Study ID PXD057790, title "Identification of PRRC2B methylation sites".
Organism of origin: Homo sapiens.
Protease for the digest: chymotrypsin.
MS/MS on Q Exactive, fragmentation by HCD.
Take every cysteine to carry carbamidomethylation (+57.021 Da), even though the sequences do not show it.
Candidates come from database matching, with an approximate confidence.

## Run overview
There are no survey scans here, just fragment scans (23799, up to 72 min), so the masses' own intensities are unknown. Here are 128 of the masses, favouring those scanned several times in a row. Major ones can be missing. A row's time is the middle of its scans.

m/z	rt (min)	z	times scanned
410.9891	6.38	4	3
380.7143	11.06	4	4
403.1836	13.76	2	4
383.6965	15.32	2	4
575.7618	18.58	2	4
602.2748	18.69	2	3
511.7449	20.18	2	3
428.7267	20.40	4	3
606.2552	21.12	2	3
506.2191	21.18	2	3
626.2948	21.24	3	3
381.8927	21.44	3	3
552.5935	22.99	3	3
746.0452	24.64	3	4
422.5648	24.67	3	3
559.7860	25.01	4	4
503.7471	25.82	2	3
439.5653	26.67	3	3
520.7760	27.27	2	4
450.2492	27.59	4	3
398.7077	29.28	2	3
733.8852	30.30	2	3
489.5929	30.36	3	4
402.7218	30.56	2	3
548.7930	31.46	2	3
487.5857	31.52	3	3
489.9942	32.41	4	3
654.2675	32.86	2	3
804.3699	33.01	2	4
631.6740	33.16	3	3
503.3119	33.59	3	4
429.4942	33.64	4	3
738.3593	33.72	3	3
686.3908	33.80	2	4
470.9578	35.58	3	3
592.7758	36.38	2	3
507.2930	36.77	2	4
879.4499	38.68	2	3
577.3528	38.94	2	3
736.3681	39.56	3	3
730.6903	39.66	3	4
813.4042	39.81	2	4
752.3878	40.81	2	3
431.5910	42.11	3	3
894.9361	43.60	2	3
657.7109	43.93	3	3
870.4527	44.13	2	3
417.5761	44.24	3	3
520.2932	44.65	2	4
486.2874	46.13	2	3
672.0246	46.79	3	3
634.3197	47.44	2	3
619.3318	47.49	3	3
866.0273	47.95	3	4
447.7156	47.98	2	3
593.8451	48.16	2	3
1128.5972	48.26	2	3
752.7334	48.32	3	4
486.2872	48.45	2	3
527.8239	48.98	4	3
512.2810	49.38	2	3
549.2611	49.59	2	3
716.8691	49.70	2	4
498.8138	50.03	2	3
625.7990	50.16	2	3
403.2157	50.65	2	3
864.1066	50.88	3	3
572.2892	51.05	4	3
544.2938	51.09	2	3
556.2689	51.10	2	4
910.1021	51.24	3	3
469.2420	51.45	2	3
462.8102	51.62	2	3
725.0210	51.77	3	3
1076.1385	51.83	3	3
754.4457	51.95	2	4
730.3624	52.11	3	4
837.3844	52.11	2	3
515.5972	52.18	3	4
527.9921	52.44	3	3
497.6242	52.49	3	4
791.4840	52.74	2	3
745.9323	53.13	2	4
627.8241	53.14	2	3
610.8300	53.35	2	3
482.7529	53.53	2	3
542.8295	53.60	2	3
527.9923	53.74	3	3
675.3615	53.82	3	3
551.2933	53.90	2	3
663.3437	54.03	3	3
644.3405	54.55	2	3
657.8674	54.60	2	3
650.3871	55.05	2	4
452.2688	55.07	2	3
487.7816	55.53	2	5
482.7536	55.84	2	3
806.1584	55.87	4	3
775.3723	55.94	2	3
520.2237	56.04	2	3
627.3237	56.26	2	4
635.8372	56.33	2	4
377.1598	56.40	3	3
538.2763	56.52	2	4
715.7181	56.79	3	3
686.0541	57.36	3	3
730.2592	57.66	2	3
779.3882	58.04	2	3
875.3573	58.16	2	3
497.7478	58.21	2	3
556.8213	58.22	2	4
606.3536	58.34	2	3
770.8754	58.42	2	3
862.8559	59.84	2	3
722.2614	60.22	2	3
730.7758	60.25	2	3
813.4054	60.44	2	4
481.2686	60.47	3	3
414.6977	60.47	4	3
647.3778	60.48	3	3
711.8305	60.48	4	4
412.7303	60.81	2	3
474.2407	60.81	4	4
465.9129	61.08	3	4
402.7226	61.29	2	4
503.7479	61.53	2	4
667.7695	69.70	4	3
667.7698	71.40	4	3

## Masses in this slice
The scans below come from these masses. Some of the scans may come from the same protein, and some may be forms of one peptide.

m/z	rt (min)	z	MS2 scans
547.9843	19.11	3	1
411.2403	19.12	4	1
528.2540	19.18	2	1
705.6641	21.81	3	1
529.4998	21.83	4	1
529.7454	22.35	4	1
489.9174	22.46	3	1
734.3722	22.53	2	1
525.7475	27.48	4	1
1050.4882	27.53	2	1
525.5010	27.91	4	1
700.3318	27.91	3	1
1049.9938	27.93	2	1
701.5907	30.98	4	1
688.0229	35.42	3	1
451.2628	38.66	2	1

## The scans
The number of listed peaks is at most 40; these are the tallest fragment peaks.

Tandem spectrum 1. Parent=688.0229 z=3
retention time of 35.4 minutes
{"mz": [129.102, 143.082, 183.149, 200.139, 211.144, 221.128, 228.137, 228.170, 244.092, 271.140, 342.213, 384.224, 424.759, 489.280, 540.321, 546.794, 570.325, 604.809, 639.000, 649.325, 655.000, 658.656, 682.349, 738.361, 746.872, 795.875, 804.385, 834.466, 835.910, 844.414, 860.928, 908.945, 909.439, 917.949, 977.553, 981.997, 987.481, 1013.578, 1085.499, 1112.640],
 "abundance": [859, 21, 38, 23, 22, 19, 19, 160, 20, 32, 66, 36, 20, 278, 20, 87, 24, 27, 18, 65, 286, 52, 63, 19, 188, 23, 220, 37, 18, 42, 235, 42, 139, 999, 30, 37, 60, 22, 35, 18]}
Potential peptides:
#1 VKNLDDGIDDERLRKEF	0.99
Protein: Polyadenylate-binding protein 1 (PABPC1, P11940)
Peaks accounted for: 211.144 = b2-NH3, 228.170 = b2, 342.213 = b3, 424.759 = y6^2, 489.280 = y7^2, 546.794 = y8^2, 570.325 = b5, 655.000 = y16^3, 682.349 = p-NH3^3, 738.361 = y12-NH3^2, 746.872 = y12^2, 795.875 = y13-NH3^2, 804.385 = y13^2, 860.928 = y14^2, 908.945 = y15-H2O^2, 909.439 = y15-NH3^2, 917.949 = y15^2, 977.553 = y7, 981.997 = y16^2

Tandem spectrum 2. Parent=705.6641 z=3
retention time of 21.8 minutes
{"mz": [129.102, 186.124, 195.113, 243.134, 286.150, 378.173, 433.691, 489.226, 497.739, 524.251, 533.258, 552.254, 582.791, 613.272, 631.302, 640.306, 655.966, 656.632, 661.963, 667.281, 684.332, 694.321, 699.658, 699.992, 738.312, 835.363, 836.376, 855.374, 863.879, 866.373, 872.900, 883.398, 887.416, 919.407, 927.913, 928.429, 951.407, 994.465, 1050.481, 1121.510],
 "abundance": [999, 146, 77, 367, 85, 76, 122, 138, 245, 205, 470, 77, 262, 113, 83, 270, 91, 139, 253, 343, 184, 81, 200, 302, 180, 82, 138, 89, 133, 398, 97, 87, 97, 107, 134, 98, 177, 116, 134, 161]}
Potential peptides:
#1 ERHEDAQKAVDEM(ox)NGKEL	0.98
Protein: Polyadenylate-binding protein 1 (PABPC1, P11940) (or a close relative)
Peaks accounted for: 186.124 = GK internal, 243.134 = y2-H2O, 286.150 = b2, 433.691 = b7^2, 489.226 = b8-NH3^2, 497.739 = b8^2, 524.251 = b9-H2O^2, 533.258 = b9^2, 552.254 = b4, 582.791 = b10^2, 631.302 = b11-H2O^2, 640.306 = b11^2, 667.281 = b5, 684.332 = p-CH4SO^3, 699.658 = p-H2O^3, 699.992 = p-NH3^3, 738.312 = b6, 835.363 = b14^2, 836.376 = y7, 855.374 = b15-NH3^2, 863.879 = b15^2, 866.373 = b7, 919.407 = b16-NH3^2, 927.913 = b16^2, 951.407 = y8, 994.465 = b8, 1050.481 = y9, 1121.510 = y10

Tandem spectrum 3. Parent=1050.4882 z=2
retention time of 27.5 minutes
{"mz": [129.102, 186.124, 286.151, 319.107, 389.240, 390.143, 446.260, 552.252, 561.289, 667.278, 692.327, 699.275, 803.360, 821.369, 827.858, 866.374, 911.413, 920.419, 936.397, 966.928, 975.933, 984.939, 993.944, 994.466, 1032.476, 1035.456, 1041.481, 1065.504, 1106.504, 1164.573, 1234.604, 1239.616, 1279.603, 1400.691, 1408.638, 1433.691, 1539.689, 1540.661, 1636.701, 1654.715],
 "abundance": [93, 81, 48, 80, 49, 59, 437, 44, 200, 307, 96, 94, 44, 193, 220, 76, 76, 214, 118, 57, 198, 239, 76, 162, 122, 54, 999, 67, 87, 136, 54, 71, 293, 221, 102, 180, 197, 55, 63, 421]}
Against scan 2, the neutral mass is about 15.01 Da lighter. The peaks in common include scan 2's b2, b4, b5, b7 and b8. Shifted by that mass, divided by the ion's charge: scan 2's b14^2 to 827.858, b16^2 to 920.419, y7 to 821.369, y8 to 936.397, y9 to 1035.456.
Potential peptides:
#1 ERHEDAQKAVDEMN(deam)GKEL	0.99
Protein: Polyadenylate-binding protein 1 (PABPC1, P11940) (or a close relative)
Peaks accounted for: 186.124 = GK internal, 286.151 = b2, 389.240 = y3, 446.260 = y4, 552.252 = b4, 561.289 = y5, 667.278 = b5, 692.327 = y6, 803.360 = y7-H2O, 821.369 = y7, 827.858 = b14^2, 866.374 = b7, 911.413 = b16-H2O^2, 920.419 = b16^2, 936.397 = y8, 975.933 = b17-H2O^2, 984.939 = b17^2, 994.466 = b8, 1035.456 = y9, 1041.481 = p-H2O^2, 1065.504 = b9, 1106.504 = y10, 1164.573 = b10, 1234.604 = y11, 1279.603 = b11, 1408.638 = b12, 1433.691 = y13, 1539.689 = b13, 1636.701 = b14-H2O, 1654.715 = b14

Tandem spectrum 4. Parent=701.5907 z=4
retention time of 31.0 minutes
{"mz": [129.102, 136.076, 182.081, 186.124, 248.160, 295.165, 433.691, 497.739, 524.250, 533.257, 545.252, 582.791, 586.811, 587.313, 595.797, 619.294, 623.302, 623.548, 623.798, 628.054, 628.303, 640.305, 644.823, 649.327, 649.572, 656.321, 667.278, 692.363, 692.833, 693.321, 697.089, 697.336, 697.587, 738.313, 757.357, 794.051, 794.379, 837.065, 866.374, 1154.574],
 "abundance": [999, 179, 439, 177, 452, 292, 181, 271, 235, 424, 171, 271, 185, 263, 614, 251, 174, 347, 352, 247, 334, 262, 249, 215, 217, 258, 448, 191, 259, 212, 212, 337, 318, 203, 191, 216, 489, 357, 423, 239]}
Potential peptides:
#1 ERHEDAQKAVDEMN(deam)GKELNGKQIY	0.35
#2 ERHEDAQKAVDEMNGKELN(deam)GKQIY	0.30
#3 ERHEDAQKAVDEMNGKELNGKQIY with an M+1 precursor	0.15
Protein: Polyadenylate-binding protein 1 (PABPC1, P11940) (or a close relative), if the peptide is right
Peaks accounted for (first sequence): 136.076 = imm Y, 182.081 = y1, 186.124 = GK internal, 295.165 = y2, 433.691 = b7^2, 497.739 = b8^2, 524.250 = b9-H2O^2, 533.257 = b9^2, 582.791 = b10^2, 640.305 = b11^2, 667.278 = b5, 697.089 = p-H2O^4, 697.336 = p-NH3^4, 697.587 = p-NH3^4 M+1, 738.313 = b6, 794.379 = b21^3, 837.065 = b22^3, 866.374 = b7

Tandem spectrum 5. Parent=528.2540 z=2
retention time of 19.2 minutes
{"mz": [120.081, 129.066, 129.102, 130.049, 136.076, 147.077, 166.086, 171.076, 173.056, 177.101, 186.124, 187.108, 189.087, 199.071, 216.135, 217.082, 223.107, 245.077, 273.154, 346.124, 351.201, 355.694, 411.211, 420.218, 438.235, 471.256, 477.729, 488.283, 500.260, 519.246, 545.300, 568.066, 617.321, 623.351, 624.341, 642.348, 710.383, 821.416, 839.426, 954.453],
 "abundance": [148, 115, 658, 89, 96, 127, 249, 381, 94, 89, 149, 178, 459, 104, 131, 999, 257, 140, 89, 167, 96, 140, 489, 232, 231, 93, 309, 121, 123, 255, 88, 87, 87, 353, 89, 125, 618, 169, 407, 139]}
Potential peptides:
#1 TDESGKSKGF	0.99
Protein: Polyadenylate-binding protein 1 (PABPC1, P11940) (or a close relative)
Peaks accounted for: 120.081 = imm F, 166.086 = y1, 186.124 = GK internal, 189.087 = a2, 199.071 = b2-H2O, 216.135 = KS internal, 217.082 = b2, 223.107 = y2, 245.077 = DE internal, 273.154 = SGK internal, 346.124 = b3, 351.201 = y3, 355.694 = y7^2, 411.211 = y8-H2O^2, 420.218 = y8^2, 438.235 = y4, 477.729 = y9^2, 519.246 = p-H2O^2, 623.351 = y6, 710.383 = y7, 821.416 = y8-H2O, 839.426 = y8, 954.453 = y9

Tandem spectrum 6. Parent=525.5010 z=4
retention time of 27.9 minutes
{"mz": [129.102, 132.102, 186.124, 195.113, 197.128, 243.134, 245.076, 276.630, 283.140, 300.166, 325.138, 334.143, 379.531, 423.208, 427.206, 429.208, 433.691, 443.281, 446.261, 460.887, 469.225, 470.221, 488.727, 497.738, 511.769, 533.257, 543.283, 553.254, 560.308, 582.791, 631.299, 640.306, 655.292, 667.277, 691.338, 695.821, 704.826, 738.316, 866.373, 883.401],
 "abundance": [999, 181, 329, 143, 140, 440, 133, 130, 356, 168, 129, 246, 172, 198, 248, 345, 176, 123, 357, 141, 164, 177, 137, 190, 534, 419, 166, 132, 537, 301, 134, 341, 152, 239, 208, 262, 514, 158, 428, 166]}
Compared with scan 3, the neutral mass is about 0.99 Da lighter. Shared peaks include that scan's b5, b7 and y4. Shifted by that mass: scan 3's y5 to 560.308, y6 to 691.338.
Potential peptides:
#1 ERHEDAQKAVDEMNGKEL	0.99
Protein: Polyadenylate-binding protein 1 (PABPC1, P11940) (or a close relative)
Peaks accounted for: 132.102 = y1, 186.124 = GK internal, 243.134 = y2-H2O, 245.076 = ED internal, 276.630 = b4^2, 300.166 = NGK internal, 325.138 = b5-H2O^2, 334.143 = b5^2, 423.208 = b3, 427.206 = b11^3, 429.208 = NGKE internal, 433.691 = b7^2, 446.261 = y4, 470.221 = b12^3, 497.738 = b8^2, 533.257 = b9^2, 543.283 = y5-NH3, 560.308 = y5, 582.791 = b10^2, 631.299 = b11-H2O^2, 640.306 = b11^2, 667.277 = b5, 691.338 = y6, 695.821 = b12-H2O^2, 704.826 = b12^2, 738.316 = b6, 866.373 = b7

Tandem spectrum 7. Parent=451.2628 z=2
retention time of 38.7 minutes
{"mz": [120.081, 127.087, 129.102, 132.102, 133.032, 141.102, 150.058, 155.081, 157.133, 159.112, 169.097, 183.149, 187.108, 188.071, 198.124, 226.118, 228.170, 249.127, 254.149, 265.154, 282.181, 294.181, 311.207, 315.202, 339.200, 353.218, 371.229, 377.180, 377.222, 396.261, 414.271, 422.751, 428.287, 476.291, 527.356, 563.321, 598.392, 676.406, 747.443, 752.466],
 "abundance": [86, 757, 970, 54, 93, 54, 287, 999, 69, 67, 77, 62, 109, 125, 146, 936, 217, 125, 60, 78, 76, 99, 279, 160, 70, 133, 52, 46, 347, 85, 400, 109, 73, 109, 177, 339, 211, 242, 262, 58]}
Potential peptides:
#1 GPALSVKVM	0.99
Protein: Polyadenylate-binding protein 1 (PABPC1, P11940) (or a close relative)
Peaks accounted for: 127.087 = a2, 141.102 = PA-CO internal, 150.058 = y1, 155.081 = b2, 159.112 = SV-CO internal, 169.097 = PA internal, 187.108 = SV internal, 198.124 = a3, 226.118 = b3, 228.170 = VK internal, 249.127 = y2, 282.181 = PAL internal, 311.207 = a4, 315.202 = SVK internal, 339.200 = b4, 371.229 = ALSV internal, 377.222 = y3, 414.271 = SVKV internal, 422.751 = y8^2, 428.287 = LSVK internal, 476.291 = y4, 563.321 = y5, 676.406 = y6, 747.443 = y7, 752.466 = b8

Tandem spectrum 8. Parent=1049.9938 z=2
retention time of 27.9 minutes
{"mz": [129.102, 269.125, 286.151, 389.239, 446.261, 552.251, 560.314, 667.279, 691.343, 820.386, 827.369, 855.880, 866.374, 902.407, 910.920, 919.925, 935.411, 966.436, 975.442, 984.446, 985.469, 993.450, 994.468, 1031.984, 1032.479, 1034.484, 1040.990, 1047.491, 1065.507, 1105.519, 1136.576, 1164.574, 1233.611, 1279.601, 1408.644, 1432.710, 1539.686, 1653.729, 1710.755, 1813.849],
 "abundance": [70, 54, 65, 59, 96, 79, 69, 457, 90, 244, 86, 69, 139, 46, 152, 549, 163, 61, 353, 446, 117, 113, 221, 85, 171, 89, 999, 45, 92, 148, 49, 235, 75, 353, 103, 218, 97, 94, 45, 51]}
The same neutral mass as scan 6, in a different charge state and at about the same time. The peaks in common include scan 6's b5, b7, y4 and y6.
Potential peptides:
#1 ERHEDAQKAVDEMNGKEL	0.99
Protein: Polyadenylate-binding protein 1 (PABPC1, P11940) (or a close relative)
Peaks accounted for: 269.125 = b2-NH3, 286.151 = b2, 389.239 = y3, 446.261 = y4, 552.251 = b4, 667.279 = b5, 691.343 = y6, 820.386 = y7, 827.369 = b14^2, 855.880 = b15^2, 866.374 = b7, 910.920 = b16-H2O^2, 919.925 = b16^2, 935.411 = y8, 975.442 = b17-H2O^2, 984.446 = b17^2, 985.469 = y17^2, 994.468 = b8, 1034.484 = y9, 1040.990 = p-H2O^2, 1047.491 = b9-H2O, 1065.507 = b9, 1105.519 = y10, 1136.576 = a10, 1164.574 = b10, 1233.611 = y11, 1279.601 = b11, 1408.644 = b12, 1432.710 = y13, 1539.686 = b13, 1653.729 = b14, 1710.755 = b15, 1813.849 = y16

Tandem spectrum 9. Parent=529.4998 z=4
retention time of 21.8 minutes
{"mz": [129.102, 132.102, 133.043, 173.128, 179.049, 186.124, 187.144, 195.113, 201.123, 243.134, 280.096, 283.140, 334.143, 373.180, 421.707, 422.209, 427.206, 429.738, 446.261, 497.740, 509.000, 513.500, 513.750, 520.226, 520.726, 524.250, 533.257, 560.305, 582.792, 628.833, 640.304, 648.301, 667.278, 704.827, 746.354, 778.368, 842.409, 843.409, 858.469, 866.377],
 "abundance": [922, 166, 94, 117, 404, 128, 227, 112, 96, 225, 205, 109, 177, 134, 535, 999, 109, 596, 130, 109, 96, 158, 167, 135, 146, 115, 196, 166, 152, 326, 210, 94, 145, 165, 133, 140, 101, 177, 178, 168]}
Same neutral mass as scan 2, at another charge and at about the same time. Shared peaks include that scan's b5, b7, b8^2, b9^2, b10^2 and b11^2.
Potential peptides:
#1 ERHEDAQKAVDEM(ox)NGKEL	0.99
Protein: Polyadenylate-binding protein 1 (PABPC1, P11940) (or a close relative)
Peaks accounted for: 132.102 = y1, 243.134 = y2-H2O, 334.143 = b5^2, 427.206 = b11^3, 446.261 = y4, 497.740 = b8^2, 513.500 = p-CH4SO^4, 513.750 = p-CH4SO^4 M+1, 524.250 = b9-H2O^2, 533.257 = b9^2, 560.305 = y5, 582.792 = b10^2, 640.304 = b11^2, 667.278 = b5, 704.827 = b12^2, 866.377 = b7

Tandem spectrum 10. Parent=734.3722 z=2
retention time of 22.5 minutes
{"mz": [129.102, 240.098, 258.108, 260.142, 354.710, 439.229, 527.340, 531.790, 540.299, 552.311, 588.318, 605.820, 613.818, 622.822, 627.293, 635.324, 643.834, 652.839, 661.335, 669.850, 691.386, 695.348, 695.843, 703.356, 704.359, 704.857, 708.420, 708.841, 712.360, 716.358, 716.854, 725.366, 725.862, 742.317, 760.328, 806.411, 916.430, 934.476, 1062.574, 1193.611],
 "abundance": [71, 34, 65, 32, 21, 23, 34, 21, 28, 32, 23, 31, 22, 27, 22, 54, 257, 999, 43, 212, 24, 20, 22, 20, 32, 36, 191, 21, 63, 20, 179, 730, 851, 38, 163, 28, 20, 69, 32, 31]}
Potential peptides:
#1 EQMKQDRITRY	0.99
Protein: Polyadenylate-binding protein 1 (PABPC1, P11940) (or a close relative)
Peaks accounted for: 240.098 = b2-H2O, 258.108 = b2, 260.142 = MK internal, 354.710 = y5^2, 439.229 = y3, 527.340 = RITR internal, 531.790 = y8-NH3^2, 540.299 = y8^2, 552.311 = y4, 605.820 = y9^2, 627.293 = b5-H2O, 635.324 = b10-NH3^2, 643.834 = b10^2, 661.335 = y10-NH3^2, 669.850 = y10^2, 691.386 = y5-NH3, 708.420 = y5, 725.366 = p-H2O^2, 725.862 = p-NH3^2, 742.317 = b6-H2O, 760.328 = b6, 806.411 = y6-NH3, 916.430 = b7, 934.476 = y7-NH3, 1062.574 = y8-NH3, 1193.611 = y9-NH3

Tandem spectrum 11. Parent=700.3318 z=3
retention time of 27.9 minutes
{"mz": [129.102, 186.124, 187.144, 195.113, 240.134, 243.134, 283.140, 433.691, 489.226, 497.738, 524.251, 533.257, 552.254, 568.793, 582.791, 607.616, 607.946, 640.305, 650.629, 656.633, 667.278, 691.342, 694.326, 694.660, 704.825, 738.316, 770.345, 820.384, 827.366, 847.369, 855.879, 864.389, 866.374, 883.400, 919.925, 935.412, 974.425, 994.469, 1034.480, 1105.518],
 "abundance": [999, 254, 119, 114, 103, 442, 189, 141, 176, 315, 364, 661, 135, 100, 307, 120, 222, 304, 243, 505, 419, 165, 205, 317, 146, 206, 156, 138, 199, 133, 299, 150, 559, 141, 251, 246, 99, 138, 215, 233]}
Same neutral mass as scan 8, in a different charge state and at about the same time. Recurring here: that scan's b14^2, b15^2, b16^2, y6, y7, y8, y9 and y10.
Potential peptides:
#1 ERHEDAQKAVDEMNGKEL	0.98
Protein: Polyadenylate-binding protein 1 (PABPC1, P11940) (or a close relative)
Peaks accounted for: 186.124 = GK internal, 243.134 = y2-H2O, 433.691 = b7^2, 489.226 = b8-NH3^2, 497.738 = b8^2, 524.251 = b9-H2O^2, 533.257 = b9^2, 552.254 = b4, 582.791 = b10^2, 640.305 = b11^2, 667.278 = b5, 691.342 = y6, 694.326 = p-H2O^3, 694.660 = p-NH3^3, 704.825 = b12^2, 738.316 = b6, 770.345 = b13^2, 820.384 = y7, 827.366 = b14^2, 847.369 = b15-NH3^2, 855.879 = b15^2, 866.374 = b7, 919.925 = b16^2, 935.412 = y8, 994.469 = b8, 1034.480 = y9, 1105.518 = y10

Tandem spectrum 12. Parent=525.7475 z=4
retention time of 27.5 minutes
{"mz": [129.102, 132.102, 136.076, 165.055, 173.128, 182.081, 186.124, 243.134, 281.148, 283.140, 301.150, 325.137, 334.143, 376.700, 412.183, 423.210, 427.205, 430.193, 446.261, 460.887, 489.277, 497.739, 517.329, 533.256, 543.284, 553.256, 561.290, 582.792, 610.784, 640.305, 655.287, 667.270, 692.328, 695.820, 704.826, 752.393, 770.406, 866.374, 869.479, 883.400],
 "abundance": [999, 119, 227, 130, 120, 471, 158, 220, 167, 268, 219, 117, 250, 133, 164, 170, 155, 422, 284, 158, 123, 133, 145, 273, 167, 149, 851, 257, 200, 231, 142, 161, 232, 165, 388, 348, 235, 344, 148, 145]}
The same neutral mass as scan 3, in a different charge state and at about the same time. Shared peaks include that scan's b7, y4, y5 and y6.
Potential peptides:
#1 ERHEDAQKAVDEMN(deam)GKEL	0.99
Protein: Polyadenylate-binding protein 1 (PABPC1, P11940) (or a close relative)
Peaks accounted for: 132.102 = y1, 186.124 = GK internal, 243.134 = y2-H2O, 281.148 = y5^2, 301.150 = N(deam)GK internal, 325.137 = b5-H2O^2, 334.143 = b5^2, 423.210 = b3, 427.205 = b11^3, 430.193 = N(deam)GKE internal, 446.261 = y4, 497.739 = b8^2, 533.256 = b9^2, 561.290 = y5, 582.792 = b10^2, 640.305 = b11^2, 692.328 = y6, 695.820 = b12-H2O^2, 704.826 = b12^2, 866.374 = b7

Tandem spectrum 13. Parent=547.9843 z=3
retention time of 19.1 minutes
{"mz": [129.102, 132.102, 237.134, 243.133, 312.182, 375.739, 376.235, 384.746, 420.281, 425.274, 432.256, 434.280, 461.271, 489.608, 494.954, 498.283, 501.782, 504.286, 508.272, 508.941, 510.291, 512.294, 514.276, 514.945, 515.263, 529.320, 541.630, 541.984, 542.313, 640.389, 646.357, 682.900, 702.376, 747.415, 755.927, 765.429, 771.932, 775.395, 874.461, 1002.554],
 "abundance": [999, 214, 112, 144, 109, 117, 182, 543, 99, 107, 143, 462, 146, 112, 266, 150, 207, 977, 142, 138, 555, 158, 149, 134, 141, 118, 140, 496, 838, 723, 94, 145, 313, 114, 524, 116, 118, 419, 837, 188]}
Potential peptides:
#1 VGRAQKKVERQTEL	0.99
Protein: Polyadenylate-binding protein 1 (PABPC1, P11940) (or a close relative)
Peaks accounted for: 129.102 = a2, 132.102 = y1, 243.133 = y2-H2O, 312.182 = b6-NH3^2, 375.739 = b7-H2O^2, 376.235 = b7-NH3^2, 384.746 = b7^2, 425.274 = b8-H2O^2, 434.280 = b8^2, 501.782 = y8^2, 512.294 = b5, 541.984 = p-H2O^3, 542.313 = p-NH3^3, 640.389 = b6, 646.357 = y5, 747.415 = b13-NH3^2, 755.927 = b13^2, 771.932 = y13^2, 775.395 = y6, 874.461 = y7, 1002.554 = y8

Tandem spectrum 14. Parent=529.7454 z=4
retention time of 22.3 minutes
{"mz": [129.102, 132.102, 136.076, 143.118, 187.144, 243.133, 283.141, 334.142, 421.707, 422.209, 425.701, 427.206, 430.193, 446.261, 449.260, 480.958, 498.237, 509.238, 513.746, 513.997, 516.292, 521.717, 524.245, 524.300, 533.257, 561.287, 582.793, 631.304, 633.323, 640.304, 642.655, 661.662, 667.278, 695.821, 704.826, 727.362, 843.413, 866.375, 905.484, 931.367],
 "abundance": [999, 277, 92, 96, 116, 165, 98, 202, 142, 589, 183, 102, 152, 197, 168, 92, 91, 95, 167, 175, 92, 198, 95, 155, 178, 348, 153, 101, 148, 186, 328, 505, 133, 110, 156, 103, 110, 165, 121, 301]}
Relative to scan 2, the neutral mass is about 0.98 Da heavier. Recurring here: that scan's b5, b7, b9^2, b10^2 and b11^2.
Potential peptides:
#1 ERHEDAQKAVDEM(ox)N(deam)GKEL	0.90
Protein: Polyadenylate-binding protein 1 (PABPC1, P11940) (or a close relative)
Peaks accounted for: 132.102 = y1, 243.133 = y2-H2O, 334.142 = b5^2, 427.206 = b11^3, 430.193 = N(deam)GKE internal, 446.261 = y4, 513.746 = p-CH4SO^4, 513.997 = p-CH4SO^4 M+1, 533.257 = b9^2, 561.287 = y5, 582.793 = b10^2, 631.304 = b11-H2O^2, 640.304 = b11^2, 667.278 = b5, 695.821 = b12-H2O^2, 704.826 = b12^2, 866.375 = b7

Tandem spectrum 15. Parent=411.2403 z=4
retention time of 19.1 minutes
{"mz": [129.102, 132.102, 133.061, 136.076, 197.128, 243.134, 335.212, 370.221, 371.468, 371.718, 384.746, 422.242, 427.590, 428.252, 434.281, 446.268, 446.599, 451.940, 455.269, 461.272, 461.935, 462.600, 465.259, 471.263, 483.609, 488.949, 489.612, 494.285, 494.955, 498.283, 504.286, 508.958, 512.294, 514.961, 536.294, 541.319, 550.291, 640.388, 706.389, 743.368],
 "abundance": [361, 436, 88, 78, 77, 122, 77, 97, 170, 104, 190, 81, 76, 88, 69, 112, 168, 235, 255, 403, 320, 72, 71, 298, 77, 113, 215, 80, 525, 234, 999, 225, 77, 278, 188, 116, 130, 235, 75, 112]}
Same neutral mass as scan 13, at another charge and at about the same time. The peaks in common include that scan's b5, b6, b7^2, b8^2 and y1.
Potential peptides:
#1 VGRAQKKVERQTEL	0.99
Protein: Polyadenylate-binding protein 1 (PABPC1, P11940) (or a close relative)
Peaks accounted for: 129.102 = a2, 132.102 = y1, 243.134 = y2-H2O, 384.746 = b7^2, 427.590 = b11^3, 434.281 = b8^2, 461.272 = b12^3, 494.285 = b5-H2O, 504.286 = b13^3, 512.294 = b5, 514.961 = y13^3, 640.388 = b6

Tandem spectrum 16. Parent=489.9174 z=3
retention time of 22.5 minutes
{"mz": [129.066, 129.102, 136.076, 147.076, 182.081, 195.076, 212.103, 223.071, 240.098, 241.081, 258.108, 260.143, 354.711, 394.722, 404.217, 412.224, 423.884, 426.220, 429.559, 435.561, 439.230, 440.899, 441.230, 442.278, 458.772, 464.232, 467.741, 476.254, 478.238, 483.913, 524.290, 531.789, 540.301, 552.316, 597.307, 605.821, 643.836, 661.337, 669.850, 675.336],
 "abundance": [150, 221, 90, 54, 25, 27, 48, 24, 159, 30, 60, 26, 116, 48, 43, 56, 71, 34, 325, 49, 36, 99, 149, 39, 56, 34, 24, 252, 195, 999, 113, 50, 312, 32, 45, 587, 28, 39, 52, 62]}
Same neutral mass as scan 10, at another charge and at about the same time. The peaks in common include that scan's b2, b10^2, y3, y4, y5^2, y8^2, y9^2 and y10^2.
Potential peptides:
#1 EQMKQDRITRY	0.99
Protein: Polyadenylate-binding protein 1 (PABPC1, P11940) (or a close relative)
Peaks accounted for: 136.076 = imm Y, 182.081 = y1, 240.098 = b2-H2O, 241.081 = b2-NH3, 258.108 = b2, 260.143 = MK internal, 354.711 = y5^2, 404.217 = y9^3, 412.224 = y6^2, 439.230 = y3, 467.741 = y7-NH3^2, 476.254 = y7^2, 483.913 = p-H2O^3, 531.789 = y8-NH3^2, 540.301 = y8^2, 552.316 = y4, 597.307 = y9-NH3^2, 605.821 = y9^2, 643.836 = b10^2, 661.337 = y10-NH3^2, 669.850 = y10^2

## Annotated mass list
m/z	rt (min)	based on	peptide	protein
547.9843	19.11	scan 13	VGRAQKKVERQTEL	PABPC1 (or a close relative)
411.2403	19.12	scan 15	VGRAQKKVERQTEL	PABPC1 (or a close relative)
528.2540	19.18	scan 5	TDESGKSKGF	PABPC1 (or a close relative)
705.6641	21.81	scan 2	ERHEDAQKAVDEM(ox)NGKEL	PABPC1 (or a close relative)
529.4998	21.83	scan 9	ERHEDAQKAVDEM(ox)NGKEL	PABPC1 (or a close relative)
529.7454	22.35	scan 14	ERHEDAQKAVDEM(ox)N(deam)GKEL	PABPC1 (or a close relative)
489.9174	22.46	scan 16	EQMKQDRITRY	PABPC1 (or a close relative)
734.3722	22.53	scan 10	EQMKQDRITRY	PABPC1 (or a close relative)
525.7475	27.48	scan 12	ERHEDAQKAVDEMN(deam)GKEL	PABPC1 (or a close relative)
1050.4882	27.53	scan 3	ERHEDAQKAVDEMN(deam)GKEL	PABPC1 (or a close relative)
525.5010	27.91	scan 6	ERHEDAQKAVDEMNGKEL	PABPC1 (or a close relative)
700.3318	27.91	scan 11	ERHEDAQKAVDEMNGKEL	PABPC1 (or a close relative)
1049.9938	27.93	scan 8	ERHEDAQKAVDEMNGKEL	PABPC1 (or a close relative)
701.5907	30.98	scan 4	ERHEDAQKAVDEMN(deam)GKELNGKQIY (only a guess)	PABPC1 (or a close relative), if the peptide is right
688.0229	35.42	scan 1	VKNLDDGIDDERLRKEF	PABPC1
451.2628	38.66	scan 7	GPALSVKVM	PABPC1 (or a close relative)

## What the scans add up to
- Scans 1, 2, 3, 5, 6, 7, 8, 9, 10, 11, 12, 13, 14, 15 and 16: 6 peptides of Polyadenylate-binding protein 1 (PABPC1, P11940). These scans cover residues 215-233, 239-256, 263-276, 281-291 and 298-314 of its 636 residues. 5 of the peptides could also come from a close relative. Scan 4 may belong here too.